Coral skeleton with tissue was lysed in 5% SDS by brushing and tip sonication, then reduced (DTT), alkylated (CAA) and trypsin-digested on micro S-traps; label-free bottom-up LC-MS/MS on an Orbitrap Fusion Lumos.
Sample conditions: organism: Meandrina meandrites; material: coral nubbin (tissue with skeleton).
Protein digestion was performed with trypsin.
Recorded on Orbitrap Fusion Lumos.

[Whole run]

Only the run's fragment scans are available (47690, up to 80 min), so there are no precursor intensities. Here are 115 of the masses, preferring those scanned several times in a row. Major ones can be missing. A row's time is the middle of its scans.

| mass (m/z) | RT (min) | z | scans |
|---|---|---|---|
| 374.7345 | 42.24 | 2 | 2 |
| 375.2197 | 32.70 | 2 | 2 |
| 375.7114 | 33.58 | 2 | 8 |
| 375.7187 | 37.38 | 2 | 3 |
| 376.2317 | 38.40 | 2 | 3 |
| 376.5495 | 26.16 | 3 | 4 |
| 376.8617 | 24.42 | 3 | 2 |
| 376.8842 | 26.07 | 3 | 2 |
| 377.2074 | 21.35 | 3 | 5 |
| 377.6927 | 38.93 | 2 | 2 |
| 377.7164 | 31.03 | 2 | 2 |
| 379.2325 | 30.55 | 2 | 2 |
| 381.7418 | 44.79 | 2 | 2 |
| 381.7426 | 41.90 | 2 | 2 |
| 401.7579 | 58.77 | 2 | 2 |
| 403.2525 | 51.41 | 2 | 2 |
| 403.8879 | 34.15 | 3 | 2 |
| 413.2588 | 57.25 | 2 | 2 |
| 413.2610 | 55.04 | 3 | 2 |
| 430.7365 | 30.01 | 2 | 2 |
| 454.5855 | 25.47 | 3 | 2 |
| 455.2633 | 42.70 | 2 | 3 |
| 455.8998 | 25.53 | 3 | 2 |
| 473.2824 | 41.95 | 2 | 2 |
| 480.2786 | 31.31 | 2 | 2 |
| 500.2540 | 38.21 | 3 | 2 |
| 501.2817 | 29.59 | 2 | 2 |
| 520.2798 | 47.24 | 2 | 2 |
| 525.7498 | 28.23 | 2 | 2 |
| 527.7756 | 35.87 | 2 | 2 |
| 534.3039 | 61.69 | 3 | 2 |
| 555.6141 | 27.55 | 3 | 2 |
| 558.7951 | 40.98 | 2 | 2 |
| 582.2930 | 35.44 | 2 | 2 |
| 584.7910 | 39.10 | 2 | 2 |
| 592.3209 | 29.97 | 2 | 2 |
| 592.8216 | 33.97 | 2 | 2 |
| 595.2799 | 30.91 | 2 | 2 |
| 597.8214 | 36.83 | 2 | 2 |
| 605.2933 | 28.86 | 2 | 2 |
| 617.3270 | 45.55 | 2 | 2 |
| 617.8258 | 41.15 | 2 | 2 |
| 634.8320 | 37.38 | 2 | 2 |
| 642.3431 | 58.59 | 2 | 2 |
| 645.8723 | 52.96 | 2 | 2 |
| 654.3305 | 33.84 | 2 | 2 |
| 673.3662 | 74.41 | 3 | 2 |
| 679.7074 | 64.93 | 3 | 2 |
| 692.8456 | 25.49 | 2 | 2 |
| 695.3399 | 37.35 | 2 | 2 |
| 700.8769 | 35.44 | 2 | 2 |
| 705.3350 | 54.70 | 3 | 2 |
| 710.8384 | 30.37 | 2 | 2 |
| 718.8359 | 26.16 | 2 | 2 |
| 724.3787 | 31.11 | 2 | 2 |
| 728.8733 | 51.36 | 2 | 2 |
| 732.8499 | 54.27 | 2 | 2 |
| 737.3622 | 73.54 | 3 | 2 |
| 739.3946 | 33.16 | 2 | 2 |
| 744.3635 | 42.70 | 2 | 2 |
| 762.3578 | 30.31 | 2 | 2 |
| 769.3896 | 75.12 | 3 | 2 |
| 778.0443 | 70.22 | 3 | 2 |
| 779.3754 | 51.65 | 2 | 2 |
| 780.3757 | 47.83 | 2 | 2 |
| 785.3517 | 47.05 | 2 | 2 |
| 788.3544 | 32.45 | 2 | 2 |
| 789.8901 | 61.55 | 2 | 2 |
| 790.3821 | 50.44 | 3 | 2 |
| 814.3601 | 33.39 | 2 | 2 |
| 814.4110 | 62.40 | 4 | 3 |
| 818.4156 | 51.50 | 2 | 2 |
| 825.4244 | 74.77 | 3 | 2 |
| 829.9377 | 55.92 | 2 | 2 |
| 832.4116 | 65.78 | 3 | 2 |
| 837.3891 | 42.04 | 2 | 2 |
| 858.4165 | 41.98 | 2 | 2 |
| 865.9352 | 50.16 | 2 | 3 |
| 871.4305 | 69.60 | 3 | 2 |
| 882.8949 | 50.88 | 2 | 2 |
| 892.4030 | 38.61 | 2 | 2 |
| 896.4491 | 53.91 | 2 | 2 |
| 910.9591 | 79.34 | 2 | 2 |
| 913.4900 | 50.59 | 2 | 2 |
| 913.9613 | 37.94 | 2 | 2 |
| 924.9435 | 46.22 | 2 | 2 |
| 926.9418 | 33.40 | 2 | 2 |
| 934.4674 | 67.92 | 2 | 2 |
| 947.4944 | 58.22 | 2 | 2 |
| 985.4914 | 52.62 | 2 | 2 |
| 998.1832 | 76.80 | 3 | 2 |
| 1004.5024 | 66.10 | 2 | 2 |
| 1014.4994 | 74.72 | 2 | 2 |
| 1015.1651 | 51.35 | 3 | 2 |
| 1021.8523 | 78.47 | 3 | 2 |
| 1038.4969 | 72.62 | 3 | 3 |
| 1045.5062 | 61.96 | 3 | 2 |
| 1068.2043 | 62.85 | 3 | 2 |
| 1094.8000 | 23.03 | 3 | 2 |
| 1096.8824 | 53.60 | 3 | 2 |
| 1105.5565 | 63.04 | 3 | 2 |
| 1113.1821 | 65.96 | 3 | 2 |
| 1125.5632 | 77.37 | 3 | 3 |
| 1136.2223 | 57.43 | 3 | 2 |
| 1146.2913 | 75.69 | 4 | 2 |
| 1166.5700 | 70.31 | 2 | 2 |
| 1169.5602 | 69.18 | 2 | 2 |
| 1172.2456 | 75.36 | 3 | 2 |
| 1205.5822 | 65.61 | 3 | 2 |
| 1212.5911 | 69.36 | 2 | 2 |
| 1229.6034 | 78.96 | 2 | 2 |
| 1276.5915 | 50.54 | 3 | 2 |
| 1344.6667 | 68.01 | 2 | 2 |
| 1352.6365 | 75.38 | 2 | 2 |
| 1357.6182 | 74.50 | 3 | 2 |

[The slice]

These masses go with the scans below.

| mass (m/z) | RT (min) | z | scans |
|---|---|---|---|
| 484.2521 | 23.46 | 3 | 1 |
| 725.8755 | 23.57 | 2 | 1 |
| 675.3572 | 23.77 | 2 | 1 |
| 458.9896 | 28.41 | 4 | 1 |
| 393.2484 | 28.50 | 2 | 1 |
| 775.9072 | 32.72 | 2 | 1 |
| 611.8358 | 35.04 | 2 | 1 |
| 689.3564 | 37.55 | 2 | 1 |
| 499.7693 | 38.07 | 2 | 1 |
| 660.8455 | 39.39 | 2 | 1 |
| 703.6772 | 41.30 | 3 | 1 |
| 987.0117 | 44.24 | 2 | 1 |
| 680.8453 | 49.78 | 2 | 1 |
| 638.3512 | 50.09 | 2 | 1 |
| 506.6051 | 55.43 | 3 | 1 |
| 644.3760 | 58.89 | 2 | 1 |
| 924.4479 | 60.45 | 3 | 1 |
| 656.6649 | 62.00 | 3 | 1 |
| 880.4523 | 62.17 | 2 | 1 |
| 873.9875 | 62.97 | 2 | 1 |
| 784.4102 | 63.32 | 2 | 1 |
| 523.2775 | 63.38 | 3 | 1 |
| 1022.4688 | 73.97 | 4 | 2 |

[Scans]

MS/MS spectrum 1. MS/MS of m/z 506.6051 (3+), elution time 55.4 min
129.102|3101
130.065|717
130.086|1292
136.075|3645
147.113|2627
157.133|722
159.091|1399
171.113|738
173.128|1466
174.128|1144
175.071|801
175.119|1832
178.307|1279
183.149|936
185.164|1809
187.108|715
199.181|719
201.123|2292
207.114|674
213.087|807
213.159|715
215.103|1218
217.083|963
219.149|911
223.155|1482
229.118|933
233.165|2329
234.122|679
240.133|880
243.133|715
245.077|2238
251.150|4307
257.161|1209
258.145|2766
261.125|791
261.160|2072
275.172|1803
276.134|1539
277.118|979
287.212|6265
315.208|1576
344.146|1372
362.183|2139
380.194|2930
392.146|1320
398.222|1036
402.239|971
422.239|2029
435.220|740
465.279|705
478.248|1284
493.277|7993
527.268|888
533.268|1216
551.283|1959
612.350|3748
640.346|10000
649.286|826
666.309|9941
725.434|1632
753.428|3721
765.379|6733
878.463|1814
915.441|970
First choice: HLELFLVDEFQK (confident, 99%)
Ion assignments: [(640.346, "b5"), (666.309, "y5"), (493.277, "b4"), (765.379, "y6"), (251.150, "b2"), (612.350, "a5"), (753.428, "b6"), (129.102, "y1-H2O"), (380.194, "b3"), (258.145, "y2-NH3"), (147.113, "y1"), (233.165, "internal-LF-CO"), (245.077, "internal-DE"), (362.183, "b3-H2O"), (261.160, "internal-LF"), (422.239, "y3"), (551.283, "y4"), (878.463, "y7"), (185.164, "internal-LV-CO"), (275.172, "y2"), (725.434, "a6"), (276.134, "internal-FQ"), (223.155, "a2"), (344.146, "internal-VDE"), (392.146, "internal-DEF"), (130.086, "y1-NH3"), (215.103, "internal-VD"), (533.268, "y4-H2O"), (257.161, "y2-H2O"), (277.118, "internal-EF"), (217.083, "internal-DE-CO"), (649.286, "y5-NH3"), (213.159, "internal-LV"), (187.108, "internal-VD-CO"), (243.133, "internal-LE"), (465.279, "a4")]

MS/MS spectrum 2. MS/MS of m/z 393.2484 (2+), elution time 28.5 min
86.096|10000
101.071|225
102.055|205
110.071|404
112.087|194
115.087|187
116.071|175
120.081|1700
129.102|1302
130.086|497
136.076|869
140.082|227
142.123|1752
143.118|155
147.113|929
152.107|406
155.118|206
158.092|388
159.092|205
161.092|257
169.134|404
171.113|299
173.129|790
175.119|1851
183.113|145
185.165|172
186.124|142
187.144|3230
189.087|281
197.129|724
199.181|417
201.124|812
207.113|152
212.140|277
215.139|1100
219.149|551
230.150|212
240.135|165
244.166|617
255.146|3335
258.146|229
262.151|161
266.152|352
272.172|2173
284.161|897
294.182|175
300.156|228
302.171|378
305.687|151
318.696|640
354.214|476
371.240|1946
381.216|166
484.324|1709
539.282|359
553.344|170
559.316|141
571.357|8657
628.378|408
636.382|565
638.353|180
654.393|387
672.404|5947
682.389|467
First choice: TSIIRVP (doubtful, 25%); alternatively TSLLRVP (doubtful, 25%)
Ion assignments, taking the likeliest candidate: [(86.096, "imm(L/I)"), (571.357, "b5"), (371.240, "y3"), (484.324, "y4"), (215.139, "y2"), (284.161, "b3-H2O"), (201.124, "internal-SI"), (173.129, "internal-SI-CO"), (197.129, "y2-H2O"), (354.214, "y3-NH3"), (302.171, "b3"), (189.087, "b2"), (161.092, "a2"), (112.087, "imm(R-NH3)"), (116.071, "y1"), (553.344, "b5-H2O"), (183.113, "internal-SI-H2O")]

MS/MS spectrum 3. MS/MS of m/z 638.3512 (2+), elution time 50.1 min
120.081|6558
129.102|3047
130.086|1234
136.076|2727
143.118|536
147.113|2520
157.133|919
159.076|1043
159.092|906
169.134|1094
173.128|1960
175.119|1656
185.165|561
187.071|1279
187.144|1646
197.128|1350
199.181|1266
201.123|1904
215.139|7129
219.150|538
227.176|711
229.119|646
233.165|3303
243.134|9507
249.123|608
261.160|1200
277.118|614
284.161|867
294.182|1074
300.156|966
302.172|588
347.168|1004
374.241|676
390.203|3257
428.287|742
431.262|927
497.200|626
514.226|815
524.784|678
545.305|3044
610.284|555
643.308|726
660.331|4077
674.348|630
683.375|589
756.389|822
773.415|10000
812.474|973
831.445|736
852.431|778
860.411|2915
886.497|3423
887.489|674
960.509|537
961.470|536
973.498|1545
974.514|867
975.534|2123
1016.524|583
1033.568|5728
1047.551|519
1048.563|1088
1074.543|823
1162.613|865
First choice: LEFVLQ(+0.98)NGNLK (leaning, 70%); alternatively LEFVLQN(+0.98)GNLK (doubtful, 20%); alternatively LEFLVQ(+0.98)NGNLK (doubtful, 5%)
Ion assignments, taking the likeliest candidate: [(243.134, "b2"), (215.139, "a2"), (120.081, "imm(F)"), (1033.568, "y9"), (886.497, "y8"), (390.203, "b3"), (129.102, "y1-H2O"), (545.305, "y5"), (147.113, "y1"), (130.086, "y1-NH3"), (431.262, "y4"), (1162.613, "y10"), (374.241, "y3"), (674.348, "y6"), (277.118, "internal-EF"), (249.123, "internal-EF-CO")]

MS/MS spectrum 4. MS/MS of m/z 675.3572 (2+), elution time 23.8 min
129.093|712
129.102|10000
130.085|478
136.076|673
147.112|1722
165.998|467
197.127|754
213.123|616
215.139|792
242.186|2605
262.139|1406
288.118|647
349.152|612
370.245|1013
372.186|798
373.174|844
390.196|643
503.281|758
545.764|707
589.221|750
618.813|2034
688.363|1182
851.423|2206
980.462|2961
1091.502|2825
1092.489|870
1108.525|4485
First choice: LKQEYNALQDK (confident, 99%)
Ion assignments: [(129.102, "y1-H2O"), (1108.525, "y9"), (980.462, "y8"), (1091.502, "y9-NH3"), (242.186, "b2"), (851.423, "y7"), (618.813, "y10 2+"), (147.112, "y1"), (262.139, "y2"), (688.363, "y6"), (370.245, "b3"), (373.174, "y3-NH3"), (372.186, "y3-H2O"), (503.281, "y4"), (545.764, "y9-H2O 2+"), (136.076, "imm(Y)"), (390.196, "y3"), (349.152, "internal-YNA"), (130.085, "y1-NH3")]

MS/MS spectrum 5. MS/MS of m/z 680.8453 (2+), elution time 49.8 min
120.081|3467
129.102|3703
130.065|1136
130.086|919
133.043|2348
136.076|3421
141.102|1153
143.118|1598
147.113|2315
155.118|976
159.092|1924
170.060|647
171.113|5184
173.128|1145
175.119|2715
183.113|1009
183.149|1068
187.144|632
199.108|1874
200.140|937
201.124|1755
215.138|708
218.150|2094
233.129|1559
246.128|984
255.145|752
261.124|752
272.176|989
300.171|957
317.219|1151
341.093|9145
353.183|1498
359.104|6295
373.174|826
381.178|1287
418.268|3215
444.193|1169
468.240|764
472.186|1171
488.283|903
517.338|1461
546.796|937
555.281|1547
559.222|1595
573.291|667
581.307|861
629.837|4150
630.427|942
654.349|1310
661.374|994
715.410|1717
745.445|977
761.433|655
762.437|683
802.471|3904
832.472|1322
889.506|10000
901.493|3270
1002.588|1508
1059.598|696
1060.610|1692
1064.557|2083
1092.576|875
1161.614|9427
First choice: (-17.03)-QSC(+57.02)VTGDLVTVAK (confident, 99%)
Ion assignments: [(341.093, "b3-H2O"), (359.104, "b3"), (802.471, "y8"), (129.102, "y1-H2O"), (418.268, "y4"), (133.043, "imm(C(cam))"), (147.113, "y1"), (218.150, "y2"), (201.124, "y2-NH3"), (559.222, "b5"), (1002.588, "y10"), (517.338, "y5"), (317.219, "y3"), (745.445, "y7"), (630.427, "y6"), (200.140, "y2-H2O"), (130.086, "y1-NH3"), (373.174, "internal-VTGD"), (573.291, "y11-NH3 2+")]

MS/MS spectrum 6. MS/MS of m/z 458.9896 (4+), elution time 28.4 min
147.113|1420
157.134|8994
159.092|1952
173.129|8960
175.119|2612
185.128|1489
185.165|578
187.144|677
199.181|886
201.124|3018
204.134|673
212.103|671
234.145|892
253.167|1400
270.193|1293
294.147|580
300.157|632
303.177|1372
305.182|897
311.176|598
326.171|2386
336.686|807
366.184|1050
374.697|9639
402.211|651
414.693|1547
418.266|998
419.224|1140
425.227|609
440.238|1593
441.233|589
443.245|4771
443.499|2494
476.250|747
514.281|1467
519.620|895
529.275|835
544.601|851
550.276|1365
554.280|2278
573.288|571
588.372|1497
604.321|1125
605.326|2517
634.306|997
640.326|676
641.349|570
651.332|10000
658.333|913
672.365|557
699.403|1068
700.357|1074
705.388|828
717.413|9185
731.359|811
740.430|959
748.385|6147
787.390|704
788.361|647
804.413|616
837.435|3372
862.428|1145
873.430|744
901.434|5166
First choice: AIIRPM(+15.99)WSNPPNHGAR (confident, 98%)
Ion assignments: [(651.332, "y6"), (374.697, "y7 2+"), (157.134, "a2"), (748.385, "y7"), (175.119, "y1"), (326.171, "y6 2+"), (554.280, "y5"), (159.092, "imm(W)"), (440.238, "y4"), (185.128, "b2"), (514.281, "internal-IRPM(+15.99)"), (303.177, "y3"), (550.276, "y14 3+"), (270.193, "internal-IR"), (862.428, "y8"), (366.184, "y7-NH3 2+"), (634.306, "y6-NH3"), (731.359, "y7-NH3"), (212.103, "internal-NP"), (441.233, "y15 4+")]

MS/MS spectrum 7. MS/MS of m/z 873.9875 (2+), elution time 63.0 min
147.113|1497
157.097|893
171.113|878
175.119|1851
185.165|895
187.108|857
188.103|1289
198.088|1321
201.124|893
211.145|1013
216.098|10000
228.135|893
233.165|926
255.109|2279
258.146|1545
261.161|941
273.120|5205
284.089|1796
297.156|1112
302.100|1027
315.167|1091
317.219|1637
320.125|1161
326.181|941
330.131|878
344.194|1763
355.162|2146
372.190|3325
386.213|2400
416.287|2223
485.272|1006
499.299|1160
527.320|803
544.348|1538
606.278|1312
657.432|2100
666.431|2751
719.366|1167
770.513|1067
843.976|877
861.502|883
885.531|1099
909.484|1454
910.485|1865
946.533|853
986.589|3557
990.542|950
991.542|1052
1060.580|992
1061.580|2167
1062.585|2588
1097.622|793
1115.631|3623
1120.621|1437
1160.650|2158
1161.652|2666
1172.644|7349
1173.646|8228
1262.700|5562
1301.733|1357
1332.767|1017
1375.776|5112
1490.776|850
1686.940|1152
First choice: NTGVLFETDILQVGIK (confident, 99%)
Ion assignments: [(216.098, "b2"), (1262.700, "y11"), (273.120, "b3"), (1375.776, "y12"), (1115.631, "y10"), (986.589, "y9"), (372.190, "b4"), (255.109, "b3-H2O"), (416.287, "y4"), (355.162, "b4-NH3"), (657.432, "y6"), (344.194, "a4"), (317.219, "y3"), (258.146, "internal-TGV"), (544.348, "y5"), (147.113, "y1"), (198.088, "b2-H2O"), (188.103, "a2"), (770.513, "y7"), (485.272, "b5"), (261.161, "internal-LF"), (233.165, "internal-LF-CO"), (157.097, "internal-GV"), (228.135, "internal-QV"), (171.113, "internal-GI"), (527.320, "y5-NH3"), (1097.622, "y10-H2O")]

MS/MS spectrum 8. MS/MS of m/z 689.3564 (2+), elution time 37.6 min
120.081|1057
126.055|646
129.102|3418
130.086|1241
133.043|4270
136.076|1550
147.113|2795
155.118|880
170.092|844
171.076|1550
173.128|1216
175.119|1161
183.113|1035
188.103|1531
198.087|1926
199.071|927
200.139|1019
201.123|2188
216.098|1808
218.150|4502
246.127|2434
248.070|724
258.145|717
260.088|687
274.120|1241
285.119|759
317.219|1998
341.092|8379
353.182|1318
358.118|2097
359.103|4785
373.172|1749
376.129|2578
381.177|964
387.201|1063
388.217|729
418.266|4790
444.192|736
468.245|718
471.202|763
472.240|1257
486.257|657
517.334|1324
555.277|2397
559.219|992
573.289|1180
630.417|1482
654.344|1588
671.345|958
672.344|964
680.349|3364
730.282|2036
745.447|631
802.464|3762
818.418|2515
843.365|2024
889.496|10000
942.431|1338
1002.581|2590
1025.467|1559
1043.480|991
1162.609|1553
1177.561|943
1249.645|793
Relative to scan 5, the neutral mass is about 17.02 Da heavier. The peaks in common include scan 5's y2, y3, y4, y5, y6, y7, y8 and y10. Moved by the same mass: scan 5's b3 to 376.129.
First choice: QSC(+57.02)VTGDLVTVAK (confident, 99%)
Ion assignments: [(418.266, "y4"), (359.103, "b3-NH3"), (218.150, "y2"), (133.043, "imm(C(cam))"), (802.464, "y8"), (129.102, "y1-H2O"), (680.349, "precursor-H2O 2+"), (147.113, "y1"), (1002.581, "y10"), (376.129, "b3"), (201.123, "y2-NH3"), (358.118, "b3-H2O"), (730.282, "b7-H2O"), (843.365, "b8-H2O"), (317.219, "y3"), (198.087, "b2-H2O"), (216.098, "b2"), (373.172, "internal-VTGD"), (1162.609, "y11"), (188.103, "a2"), (630.417, "y6"), (942.431, "b9-H2O"), (517.334, "y5"), (130.086, "y1-NH3"), (200.139, "y2-H2O"), (559.219, "b5-NH3"), (1043.480, "b10-H2O"), (199.071, "b2-NH3"), (1249.645, "y12"), (248.070, "internal-SC(+57.02)"), (258.145, "internal-VTG"), (745.447, "y7")]

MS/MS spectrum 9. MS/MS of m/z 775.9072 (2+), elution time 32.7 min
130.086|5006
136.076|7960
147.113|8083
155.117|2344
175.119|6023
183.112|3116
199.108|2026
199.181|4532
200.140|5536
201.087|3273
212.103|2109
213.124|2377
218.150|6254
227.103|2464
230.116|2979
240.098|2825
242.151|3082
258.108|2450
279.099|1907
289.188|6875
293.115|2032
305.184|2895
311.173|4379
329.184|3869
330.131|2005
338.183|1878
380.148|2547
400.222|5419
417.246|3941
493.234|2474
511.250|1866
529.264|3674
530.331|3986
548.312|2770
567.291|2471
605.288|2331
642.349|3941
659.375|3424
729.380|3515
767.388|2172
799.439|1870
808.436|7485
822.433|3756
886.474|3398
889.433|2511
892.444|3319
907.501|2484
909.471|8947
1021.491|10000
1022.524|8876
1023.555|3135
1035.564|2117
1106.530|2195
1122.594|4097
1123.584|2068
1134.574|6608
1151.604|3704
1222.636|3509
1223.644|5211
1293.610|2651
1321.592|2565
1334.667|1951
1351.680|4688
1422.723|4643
First choice: KAEAELSYELQAAK (confident, 99%)
Ion assignments: [(1021.491, "b9"), (909.471, "y8"), (147.113, "y1"), (136.076, "imm(Y)"), (289.188, "y3"), (1134.574, "b10"), (218.150, "y2"), (200.140, "b2"), (400.222, "b4"), (1223.644, "y11 iso1"), (130.086, "y1-NH3"), (1351.680, "y12"), (1422.723, "y13"), (311.173, "b3-H2O"), (530.331, "y5"), (417.246, "y4"), (642.349, "b6"), (329.184, "b3"), (822.433, "y7"), (1151.604, "y10"), (529.264, "b5"), (729.380, "b7"), (1222.636, "y11"), (659.375, "y6"), (892.444, "b8"), (201.087, "internal-AE"), (183.112, "b2-NH3"), (242.151, "internal-LQ"), (380.148, "internal-SYE"), (493.234, "internal-ELSY"), (567.291, "y10-H2O 2+"), (767.388, "precursor-NH3 2+"), (293.115, "internal-YE"), (330.131, "internal-EAE"), (1334.667, "y12-NH3"), (511.250, "b9 2+")]

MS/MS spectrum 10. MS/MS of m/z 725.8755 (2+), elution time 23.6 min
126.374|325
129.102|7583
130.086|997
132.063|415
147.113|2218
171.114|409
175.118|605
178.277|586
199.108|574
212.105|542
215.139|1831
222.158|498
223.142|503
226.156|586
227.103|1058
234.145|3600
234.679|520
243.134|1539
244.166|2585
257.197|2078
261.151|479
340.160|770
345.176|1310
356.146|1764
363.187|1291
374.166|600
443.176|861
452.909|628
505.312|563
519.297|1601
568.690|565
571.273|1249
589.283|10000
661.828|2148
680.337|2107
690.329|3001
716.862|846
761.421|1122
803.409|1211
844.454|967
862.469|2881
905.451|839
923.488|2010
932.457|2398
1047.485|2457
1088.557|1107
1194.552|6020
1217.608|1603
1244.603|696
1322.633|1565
First choice: KKFDELTPEESK (confident, 99%)
Ion assignments: [(589.283, "y5"), (129.102, "y1-H2O"), (1194.552, "y10"), (234.145, "y2"), (690.329, "y6"), (862.469, "b7"), (1047.485, "y9"), (932.457, "y8"), (147.113, "y1"), (661.828, "y11 2+"), (257.197, "b2"), (215.139, "internal-LT"), (356.146, "internal-PEE"), (1217.608, "b10"), (519.297, "b4"), (1322.633, "y11"), (243.134, "internal-EL"), (345.176, "y3-H2O"), (363.187, "y3"), (571.273, "y5-H2O"), (803.409, "y7"), (761.421, "b6"), (1088.557, "b9"), (227.103, "internal-PE"), (130.086, "y1-NH3"), (844.454, "b7-H2O"), (443.176, "internal-PEES"), (716.862, "precursor-H2O 2+"), (199.108, "internal-TP"), (171.114, "internal-TP-CO")]

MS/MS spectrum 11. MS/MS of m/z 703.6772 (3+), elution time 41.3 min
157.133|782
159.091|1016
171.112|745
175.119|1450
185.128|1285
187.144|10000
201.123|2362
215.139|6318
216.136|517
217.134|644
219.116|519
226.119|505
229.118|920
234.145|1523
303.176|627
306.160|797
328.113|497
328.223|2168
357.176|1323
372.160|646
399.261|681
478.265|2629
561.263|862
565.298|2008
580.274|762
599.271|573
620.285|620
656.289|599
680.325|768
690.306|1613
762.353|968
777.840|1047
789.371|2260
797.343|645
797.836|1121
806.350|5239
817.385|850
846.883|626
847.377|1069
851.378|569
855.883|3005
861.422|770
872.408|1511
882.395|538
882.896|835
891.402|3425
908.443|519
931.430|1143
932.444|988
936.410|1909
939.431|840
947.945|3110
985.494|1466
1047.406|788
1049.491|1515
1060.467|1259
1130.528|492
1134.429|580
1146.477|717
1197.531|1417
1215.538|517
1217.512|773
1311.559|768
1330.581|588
First choice: TLLAVGGWNHENHN(+0.98)SPFSK (confident, 99%)
Ion assignments: [(187.144, "a2"), (215.139, "b2"), (806.350, "y14 2+"), (891.402, "y16 2+"), (947.945, "y17 2+"), (855.883, "y15 2+"), (478.265, "y4"), (328.223, "b3"), (565.298, "y5"), (234.145, "y2"), (1197.531, "y10"), (185.128, "internal-LA"), (1060.467, "y9"), (931.430, "y8"), (797.836, "y14-NH3 2+"), (847.377, "y15-NH3 2+"), (777.840, "y13 2+"), (159.091, "imm(W)"), (817.385, "y7"), (939.431, "y17-NH3 2+"), (882.896, "y16-NH3 2+"), (157.133, "internal-LA-CO"), (680.325, "y6"), (1311.559, "y11"), (171.112, "internal-AV"), (399.261, "b4"), (797.343, "y14-H2O 2+"), (846.883, "y15-H2O 2+"), (656.289, "y11 2+"), (599.271, "y10 2+"), (882.395, "y16-H2O 2+"), (216.136, "y2-H2O")]

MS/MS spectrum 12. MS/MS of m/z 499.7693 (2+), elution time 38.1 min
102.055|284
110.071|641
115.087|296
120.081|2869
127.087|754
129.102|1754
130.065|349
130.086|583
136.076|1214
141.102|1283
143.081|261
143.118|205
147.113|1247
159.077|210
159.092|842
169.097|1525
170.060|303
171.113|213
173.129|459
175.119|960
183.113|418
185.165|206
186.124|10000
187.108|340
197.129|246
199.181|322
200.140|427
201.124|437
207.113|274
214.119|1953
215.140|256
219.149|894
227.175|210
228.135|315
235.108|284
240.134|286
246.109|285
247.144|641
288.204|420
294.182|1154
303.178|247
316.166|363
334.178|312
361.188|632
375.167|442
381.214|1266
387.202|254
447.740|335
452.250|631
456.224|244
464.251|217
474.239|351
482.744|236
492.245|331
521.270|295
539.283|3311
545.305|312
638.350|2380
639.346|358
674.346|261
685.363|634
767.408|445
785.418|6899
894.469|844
First choice: NVFVSASFK (confident, 99%)
Ion assignments: [(186.124, "a2"), (785.418, "y7"), (539.283, "y5"), (120.081, "imm(F)"), (638.350, "y6"), (214.119, "b2"), (129.102, "y1-H2O"), (169.097, "internal-VS-H2O"), (381.214, "y3"), (147.113, "y1"), (294.182, "y2"), (219.149, "internal-VF-CO"), (247.144, "internal-VF"), (361.188, "b3"), (452.250, "y4"), (130.086, "y1-NH3"), (767.408, "y7-H2O"), (316.166, "internal-FVS-H2O"), (187.108, "internal-VS"), (334.178, "internal-FVS"), (521.270, "y5-H2O"), (246.109, "internal-SAS"), (235.108, "internal-SF"), (207.113, "internal-SF-CO"), (159.077, "internal-SA")]

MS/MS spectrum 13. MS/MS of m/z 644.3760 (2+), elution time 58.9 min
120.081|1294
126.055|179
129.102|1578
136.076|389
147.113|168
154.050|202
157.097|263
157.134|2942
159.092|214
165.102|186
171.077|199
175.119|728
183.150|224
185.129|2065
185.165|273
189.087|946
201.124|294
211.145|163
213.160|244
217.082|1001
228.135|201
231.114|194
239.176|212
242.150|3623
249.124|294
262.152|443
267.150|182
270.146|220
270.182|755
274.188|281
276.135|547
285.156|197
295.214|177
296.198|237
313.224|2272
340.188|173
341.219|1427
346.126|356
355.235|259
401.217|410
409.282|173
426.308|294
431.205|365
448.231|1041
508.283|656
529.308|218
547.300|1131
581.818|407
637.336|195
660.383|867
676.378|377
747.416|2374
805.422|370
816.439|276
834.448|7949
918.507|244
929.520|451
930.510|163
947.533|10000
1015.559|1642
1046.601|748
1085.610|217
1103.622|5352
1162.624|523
First choice: ALGVLSSLVWSR (confident, 99%)
Ion assignments: [(947.533, "y8"), (834.448, "y7"), (1103.622, "y10"), (242.150, "b3"), (157.134, "a2"), (747.416, "y6"), (313.224, "a4"), (185.129, "b2"), (129.102, "internal-GV-CO"), (341.219, "b4"), (547.300, "y4"), (448.231, "y3"), (660.383, "y5"), (270.182, "internal-LGV"), (1046.601, "y9"), (175.119, "y1"), (929.520, "y8-H2O"), (262.152, "y2"), (431.205, "y3-NH3"), (201.124, "internal-LS"), (816.439, "y7-H2O"), (185.165, "internal-VL-CO"), (157.097, "internal-GV"), (213.160, "internal-VL"), (1085.610, "y10-H2O"), (159.092, "imm(W)"), (930.510, "y8-NH3")]

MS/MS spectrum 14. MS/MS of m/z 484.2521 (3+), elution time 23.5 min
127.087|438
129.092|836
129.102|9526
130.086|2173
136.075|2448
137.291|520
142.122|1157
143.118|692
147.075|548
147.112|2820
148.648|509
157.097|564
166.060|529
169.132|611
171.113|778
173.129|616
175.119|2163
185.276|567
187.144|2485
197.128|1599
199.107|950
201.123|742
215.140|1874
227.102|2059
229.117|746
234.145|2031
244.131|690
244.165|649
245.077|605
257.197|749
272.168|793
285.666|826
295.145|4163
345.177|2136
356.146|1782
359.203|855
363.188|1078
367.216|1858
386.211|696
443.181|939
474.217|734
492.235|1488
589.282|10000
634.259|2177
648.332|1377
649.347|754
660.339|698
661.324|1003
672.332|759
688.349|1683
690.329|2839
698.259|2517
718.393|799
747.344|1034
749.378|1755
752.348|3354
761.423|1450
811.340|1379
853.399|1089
Same neutral mass as scan 10, at another charge and at about the same time. Recurring here: scan 10's b2, b6, y1, y2, y3, y5 and y6.
First choice: KKFDELTPEESK (confident, 99%)
Ion assignments: [(589.282, "y5"), (129.102, "b2 2+"), (295.145, "y5 2+"), (690.329, "y6"), (147.112, "y1"), (187.144, "internal-LT-CO"), (130.086, "y1-NH3"), (345.177, "y3-H2O"), (227.102, "internal-PE"), (234.145, "y2"), (215.140, "internal-LT"), (356.146, "internal-PEE"), (197.128, "internal-LT-H2O"), (492.235, "y4"), (761.423, "b6"), (648.332, "b5"), (363.188, "y3"), (199.107, "internal-TP"), (171.113, "internal-TP-CO"), (257.197, "b2"), (474.217, "y4-H2O"), (245.077, "internal-DE")]

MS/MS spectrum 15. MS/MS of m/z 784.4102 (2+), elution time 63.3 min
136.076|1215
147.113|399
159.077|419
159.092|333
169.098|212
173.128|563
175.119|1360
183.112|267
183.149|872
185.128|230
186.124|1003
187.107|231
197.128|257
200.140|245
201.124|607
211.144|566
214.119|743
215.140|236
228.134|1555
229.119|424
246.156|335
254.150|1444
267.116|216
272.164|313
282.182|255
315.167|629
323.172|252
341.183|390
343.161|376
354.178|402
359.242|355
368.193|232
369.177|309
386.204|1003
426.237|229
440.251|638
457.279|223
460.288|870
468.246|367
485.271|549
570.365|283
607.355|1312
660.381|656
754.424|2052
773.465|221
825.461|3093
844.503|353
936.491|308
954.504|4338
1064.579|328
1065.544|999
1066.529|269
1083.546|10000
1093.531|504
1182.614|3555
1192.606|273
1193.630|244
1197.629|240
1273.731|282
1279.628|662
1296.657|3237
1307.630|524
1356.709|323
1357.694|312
First choice: ASINVEEAFFTLAR (confident, 99%)
Ion assignments: [(1083.546, "y9"), (954.504, "y8"), (1182.614, "y10"), (1296.657, "y11"), (825.461, "y7"), (754.424, "y6"), (228.134, "internal-IN"), (254.150, "b3-H2O"), (175.119, "y1"), (607.355, "y5"), (386.204, "b4"), (186.124, "internal-NV-CO"), (1065.544, "y9-H2O"), (460.288, "y4"), (214.119, "internal-NV"), (1279.628, "y11-NH3"), (315.167, "internal-SIN"), (201.124, "internal-SI"), (173.128, "internal-SI-CO"), (485.271, "b5"), (229.119, "internal-VE"), (159.077, "b2"), (343.161, "internal-NVE"), (468.246, "b5-NH3"), (359.242, "y3"), (246.156, "y2"), (272.164, "b3"), (369.177, "b4-NH3"), (936.491, "y8-H2O"), (1066.529, "y9-NH3"), (183.112, "internal-SI-H2O"), (197.128, "internal-TL-H2O"), (200.140, "internal-IN-CO"), (215.140, "internal-TL"), (368.193, "b4-H2O"), (185.128, "internal-LA"), (457.279, "a5")]

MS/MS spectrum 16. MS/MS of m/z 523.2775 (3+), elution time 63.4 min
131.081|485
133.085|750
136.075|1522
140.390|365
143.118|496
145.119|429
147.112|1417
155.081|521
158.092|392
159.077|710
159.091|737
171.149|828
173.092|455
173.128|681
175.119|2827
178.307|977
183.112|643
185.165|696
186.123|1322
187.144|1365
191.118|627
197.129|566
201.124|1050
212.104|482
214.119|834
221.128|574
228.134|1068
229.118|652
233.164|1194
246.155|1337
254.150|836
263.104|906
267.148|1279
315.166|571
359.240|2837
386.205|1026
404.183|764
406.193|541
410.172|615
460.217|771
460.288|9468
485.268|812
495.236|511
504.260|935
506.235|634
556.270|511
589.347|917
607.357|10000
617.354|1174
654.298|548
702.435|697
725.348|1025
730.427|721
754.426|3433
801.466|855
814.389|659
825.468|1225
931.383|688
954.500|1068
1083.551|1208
Same neutral mass as scan 15, in a different charge state and at about the same time. Shared peaks include that scan's y2, y3, y4, y5, y6, y7, y8 and y9.
First choice: ASINVEEAFFTLAR (confident, 99%)
Ion assignments: [(607.357, "y5"), (460.288, "y4"), (754.426, "y6"), (359.240, "y3"), (175.119, "y1"), (246.155, "y2"), (186.123, "internal-NV-CO"), (825.468, "y7"), (1083.551, "y9"), (228.134, "internal-IN"), (954.500, "y8"), (201.124, "internal-SI"), (386.205, "b4"), (725.348, "b7-H2O"), (589.347, "y5-H2O"), (254.150, "b3-H2O"), (214.119, "internal-NV"), (485.268, "b5"), (159.077, "b2"), (173.128, "internal-SI-CO"), (814.389, "b8"), (229.118, "internal-VE"), (183.112, "internal-SI-H2O"), (315.166, "internal-SIN"), (131.081, "a2"), (158.092, "y1-NH3")]

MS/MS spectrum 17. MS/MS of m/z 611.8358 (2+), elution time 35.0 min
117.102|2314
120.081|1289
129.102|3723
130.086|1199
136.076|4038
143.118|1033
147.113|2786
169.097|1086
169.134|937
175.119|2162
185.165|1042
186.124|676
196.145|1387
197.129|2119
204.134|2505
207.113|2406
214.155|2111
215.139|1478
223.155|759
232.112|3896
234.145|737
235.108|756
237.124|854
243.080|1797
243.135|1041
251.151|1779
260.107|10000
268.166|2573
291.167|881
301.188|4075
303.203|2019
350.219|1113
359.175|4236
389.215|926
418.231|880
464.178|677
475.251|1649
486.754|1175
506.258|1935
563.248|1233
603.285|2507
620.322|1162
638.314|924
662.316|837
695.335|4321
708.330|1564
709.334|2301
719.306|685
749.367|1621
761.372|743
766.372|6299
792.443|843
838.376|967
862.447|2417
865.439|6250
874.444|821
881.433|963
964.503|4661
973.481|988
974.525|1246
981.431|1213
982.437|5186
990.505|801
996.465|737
First choice: unidentified
Several fragments fit a peptide of similar m/z: VC(+57.02)VVAGYGDVGK [z=2] - y1 147.113, y2 204.134, b2 260.107, y3 303.203, b3 359.175, y4 418.231, y5 475.251, y6 638.314, y7 695.335, b7 749.367, y8 766.372, y9 865.439

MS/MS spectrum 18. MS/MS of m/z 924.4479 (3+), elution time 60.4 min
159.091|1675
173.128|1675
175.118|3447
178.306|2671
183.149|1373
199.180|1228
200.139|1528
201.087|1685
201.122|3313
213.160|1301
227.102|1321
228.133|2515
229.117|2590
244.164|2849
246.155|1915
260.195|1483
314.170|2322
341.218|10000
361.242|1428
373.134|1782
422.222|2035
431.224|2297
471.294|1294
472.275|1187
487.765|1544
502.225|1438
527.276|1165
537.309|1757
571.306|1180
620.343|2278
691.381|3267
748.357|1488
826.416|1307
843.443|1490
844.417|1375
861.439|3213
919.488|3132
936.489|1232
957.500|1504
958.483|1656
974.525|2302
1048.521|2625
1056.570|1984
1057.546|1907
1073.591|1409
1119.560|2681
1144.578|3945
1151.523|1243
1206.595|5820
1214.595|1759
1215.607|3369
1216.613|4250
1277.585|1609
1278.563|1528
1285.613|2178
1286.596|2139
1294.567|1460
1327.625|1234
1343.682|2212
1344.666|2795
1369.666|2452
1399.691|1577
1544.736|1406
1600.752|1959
First choice: unknown

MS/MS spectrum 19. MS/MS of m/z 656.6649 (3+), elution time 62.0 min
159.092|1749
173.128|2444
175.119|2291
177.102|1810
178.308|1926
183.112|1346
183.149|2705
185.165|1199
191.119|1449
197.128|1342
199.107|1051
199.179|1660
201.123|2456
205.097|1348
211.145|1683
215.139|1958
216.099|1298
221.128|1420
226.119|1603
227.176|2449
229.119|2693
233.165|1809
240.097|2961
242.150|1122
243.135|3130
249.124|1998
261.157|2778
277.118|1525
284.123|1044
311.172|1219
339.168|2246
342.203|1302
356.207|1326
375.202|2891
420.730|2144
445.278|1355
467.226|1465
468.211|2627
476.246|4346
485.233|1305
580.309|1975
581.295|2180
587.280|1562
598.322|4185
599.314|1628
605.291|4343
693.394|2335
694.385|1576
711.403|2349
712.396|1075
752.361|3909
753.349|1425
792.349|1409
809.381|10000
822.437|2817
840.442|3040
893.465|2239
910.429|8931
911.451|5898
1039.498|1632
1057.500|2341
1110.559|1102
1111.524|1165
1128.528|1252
First choice: QQVELLEAFTGFETNNK (confident, 99%)
Ion assignments: [(809.381, "y7"), (910.429, "y8"), (911.451, "y16-H2O 2+"), (476.246, "y4"), (605.291, "y5"), (598.322, "b5"), (752.361, "y6"), (243.135, "internal-EL"), (840.442, "b7"), (240.097, "b2-NH3"), (375.202, "y3"), (822.437, "b7-H2O"), (261.157, "y2"), (229.119, "internal-VE"), (468.211, "b4-NH3"), (201.123, "internal-VE-CO"), (227.176, "internal-LL"), (711.403, "b6"), (1057.500, "y9"), (693.394, "b6-H2O"), (339.168, "b3-NH3"), (893.465, "b8-H2O"), (581.295, "b5-NH3"), (249.124, "internal-FT"), (580.309, "b5-H2O"), (215.139, "internal-EL-CO"), (177.102, "internal-GF-CO"), (199.179, "internal-LL-CO"), (1039.498, "y9-H2O"), (694.385, "b6-NH3"), (587.280, "y5-H2O"), (277.118, "internal-FE"), (467.226, "b4-H2O"), (221.128, "internal-FT-CO"), (792.349, "y7-NH3"), (205.097, "internal-GF"), (485.233, "b4"), (342.203, "internal-VEL"), (216.099, "internal-TN"), (1128.528, "y10"), (1111.524, "y10-NH3")]

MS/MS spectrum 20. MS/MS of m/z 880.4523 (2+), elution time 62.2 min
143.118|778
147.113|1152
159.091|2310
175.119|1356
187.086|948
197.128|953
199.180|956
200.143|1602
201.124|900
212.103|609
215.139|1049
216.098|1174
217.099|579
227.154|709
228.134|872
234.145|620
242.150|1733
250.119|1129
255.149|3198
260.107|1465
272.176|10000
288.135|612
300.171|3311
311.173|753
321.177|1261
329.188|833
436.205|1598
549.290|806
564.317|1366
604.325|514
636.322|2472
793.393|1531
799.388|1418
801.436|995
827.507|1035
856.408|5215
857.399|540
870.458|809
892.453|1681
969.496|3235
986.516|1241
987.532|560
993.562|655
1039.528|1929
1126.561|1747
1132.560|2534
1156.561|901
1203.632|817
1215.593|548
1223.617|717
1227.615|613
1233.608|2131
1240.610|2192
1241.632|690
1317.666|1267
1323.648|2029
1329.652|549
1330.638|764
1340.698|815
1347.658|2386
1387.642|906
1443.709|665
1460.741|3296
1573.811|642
First choice: WILNTYLGYSLDSSK (confident, 99%)
Ion assignments: [(272.176, "a2"), (856.408, "y8"), (300.171, "b2"), (1460.741, "y13"), (969.496, "y9"), (1132.560, "y10"), (636.322, "y6"), (1347.658, "y12"), (159.091, "imm(W)"), (1233.608, "y11"), (436.205, "y4"), (799.388, "y7"), (321.177, "y3"), (216.098, "internal-NT"), (147.113, "y1"), (201.124, "internal-SL"), (228.134, "internal-LN"), (549.290, "y5"), (1330.638, "y12-NH3"), (1443.709, "y13-NH3"), (1573.811, "y14"), (234.145, "y2"), (1329.652, "y12-H2O"), (1215.593, "y11-H2O")]

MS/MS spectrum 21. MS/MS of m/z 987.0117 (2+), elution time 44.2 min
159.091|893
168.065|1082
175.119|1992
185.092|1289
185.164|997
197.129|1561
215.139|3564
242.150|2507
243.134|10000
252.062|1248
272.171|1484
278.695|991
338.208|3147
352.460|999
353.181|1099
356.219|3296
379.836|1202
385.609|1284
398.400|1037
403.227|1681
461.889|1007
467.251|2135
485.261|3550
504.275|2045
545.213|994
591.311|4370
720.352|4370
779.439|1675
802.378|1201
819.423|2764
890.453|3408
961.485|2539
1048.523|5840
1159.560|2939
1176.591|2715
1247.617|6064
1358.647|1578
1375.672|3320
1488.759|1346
First choice: unidentified

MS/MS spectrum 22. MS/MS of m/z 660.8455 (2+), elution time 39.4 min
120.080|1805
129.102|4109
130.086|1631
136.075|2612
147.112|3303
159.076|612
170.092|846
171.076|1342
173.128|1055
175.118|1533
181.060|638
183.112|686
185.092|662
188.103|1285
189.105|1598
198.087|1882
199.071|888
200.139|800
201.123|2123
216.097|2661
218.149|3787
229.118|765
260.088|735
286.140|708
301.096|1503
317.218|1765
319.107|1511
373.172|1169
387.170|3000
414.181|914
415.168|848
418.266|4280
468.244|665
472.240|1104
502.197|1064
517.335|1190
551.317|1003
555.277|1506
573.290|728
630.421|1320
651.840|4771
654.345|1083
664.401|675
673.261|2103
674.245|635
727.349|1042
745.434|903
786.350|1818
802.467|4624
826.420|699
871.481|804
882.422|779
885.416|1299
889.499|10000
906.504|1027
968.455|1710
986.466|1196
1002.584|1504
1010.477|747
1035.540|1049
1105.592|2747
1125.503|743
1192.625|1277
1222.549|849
Against scan 8, this peptide measures about 57.02 Da lighter. The peaks in common include that scan's y1, y2, y3, y4, y5, y6, y8 and y10. Shifted by that mass: scan 8's b3 to 319.107, y11 to 1105.592, y12 to 1192.625.
First choice: QSCVTGDLVTVAK (confident, 99%)
Ion assignments: [(651.840, "precursor-H2O 2+"), (802.467, "y8"), (418.266, "y4"), (129.102, "y1-H2O"), (218.149, "y2"), (147.112, "y1"), (1105.592, "y11"), (216.097, "b2"), (201.123, "y2-NH3"), (673.261, "b7-H2O"), (198.087, "b2-H2O"), (786.350, "b8-H2O"), (317.218, "y3"), (130.086, "y1-NH3"), (319.107, "b3"), (1002.584, "y10"), (301.096, "b3-H2O"), (630.421, "y6"), (885.416, "b9-H2O"), (188.103, "a2"), (1192.625, "y12"), (986.466, "b10-H2O"), (517.335, "y5"), (373.172, "internal-VTGD"), (502.197, "b5-NH3"), (199.071, "b2-NH3"), (200.139, "y2-H2O"), (229.118, "internal-DL"), (286.140, "internal-GDL"), (674.245, "b7-NH3"), (159.076, "internal-TG")]

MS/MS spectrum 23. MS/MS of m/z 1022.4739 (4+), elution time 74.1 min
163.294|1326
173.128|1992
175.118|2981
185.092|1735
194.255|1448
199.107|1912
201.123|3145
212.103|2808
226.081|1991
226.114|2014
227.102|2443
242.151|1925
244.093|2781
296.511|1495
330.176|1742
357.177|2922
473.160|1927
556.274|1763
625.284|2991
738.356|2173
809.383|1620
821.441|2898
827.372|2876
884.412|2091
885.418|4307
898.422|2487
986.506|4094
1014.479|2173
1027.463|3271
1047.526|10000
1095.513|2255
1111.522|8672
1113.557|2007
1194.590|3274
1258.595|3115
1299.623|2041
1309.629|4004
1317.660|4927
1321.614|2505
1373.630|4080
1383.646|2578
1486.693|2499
First choice: SLGQNPTEAELQGM(+15.99)VNEIDKDGNGTVDFPEFLTMMSR (leaning, 80%); alternatively SLGQNPTEAELQDMINEVDADGNGTIDFPEFLTM(+15.99)MAR via the M+1 peak (doubtful, 10%)
Ion assignments, taking the likeliest candidate: [(1111.522, "y9"), (885.418, "y7"), (1373.630, "y11"), (1027.463, "b10"), (201.123, "b2"), (1258.595, "y10"), (625.284, "y5"), (175.118, "y1"), (357.177, "internal-NEI"), (898.422, "b9"), (738.356, "y6"), (1014.479, "y8"), (173.128, "a2"), (556.274, "y9 2+"), (809.383, "b8-H2O")]

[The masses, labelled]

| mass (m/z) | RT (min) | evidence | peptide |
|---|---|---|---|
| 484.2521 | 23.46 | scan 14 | KKFDELTPEESK |
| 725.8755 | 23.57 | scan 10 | KKFDELTPEESK |
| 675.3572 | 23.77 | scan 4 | LKQEYNALQDK |
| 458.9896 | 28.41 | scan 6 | AIIRPM(+15.99)WSNPPNHGAR |
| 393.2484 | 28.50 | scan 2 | TSIIRVP (only a guess) |
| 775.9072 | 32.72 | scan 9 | KAEAELSYELQAAK |
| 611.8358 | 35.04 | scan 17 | not assigned |
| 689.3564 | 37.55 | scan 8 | QSC(+57.02)VTGDLVTVAK |
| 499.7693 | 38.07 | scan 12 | NVFVSASFK |
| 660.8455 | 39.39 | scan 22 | QSCVTGDLVTVAK |
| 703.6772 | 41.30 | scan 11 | TLLAVGGWNHENHN(+0.98)SPFSK |
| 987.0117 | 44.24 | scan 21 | not assigned |
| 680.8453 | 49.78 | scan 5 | (-17.03)-QSC(+57.02)VTGDLVTVAK |
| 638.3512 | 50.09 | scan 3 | LEFVLQ(+0.98)NGNLK (site uncertain) |
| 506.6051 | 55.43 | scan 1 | HLELFLVDEFQK |
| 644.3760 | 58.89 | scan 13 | ALGVLSSLVWSR |
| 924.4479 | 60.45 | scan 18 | not assigned |
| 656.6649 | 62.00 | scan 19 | QQVELLEAFTGFETNNK |
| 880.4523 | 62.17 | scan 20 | WILNTYLGYSLDSSK |
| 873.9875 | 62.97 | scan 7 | NTGVLFETDILQVGIK |
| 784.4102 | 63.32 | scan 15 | ASINVEEAFFTLAR |
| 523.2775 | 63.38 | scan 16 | ASINVEEAFFTLAR |
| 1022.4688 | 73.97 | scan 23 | SLGQNPTEAELQGM(+15.99)VNEIDKDGNGTVDFPEFLTMMSR (uncertain) |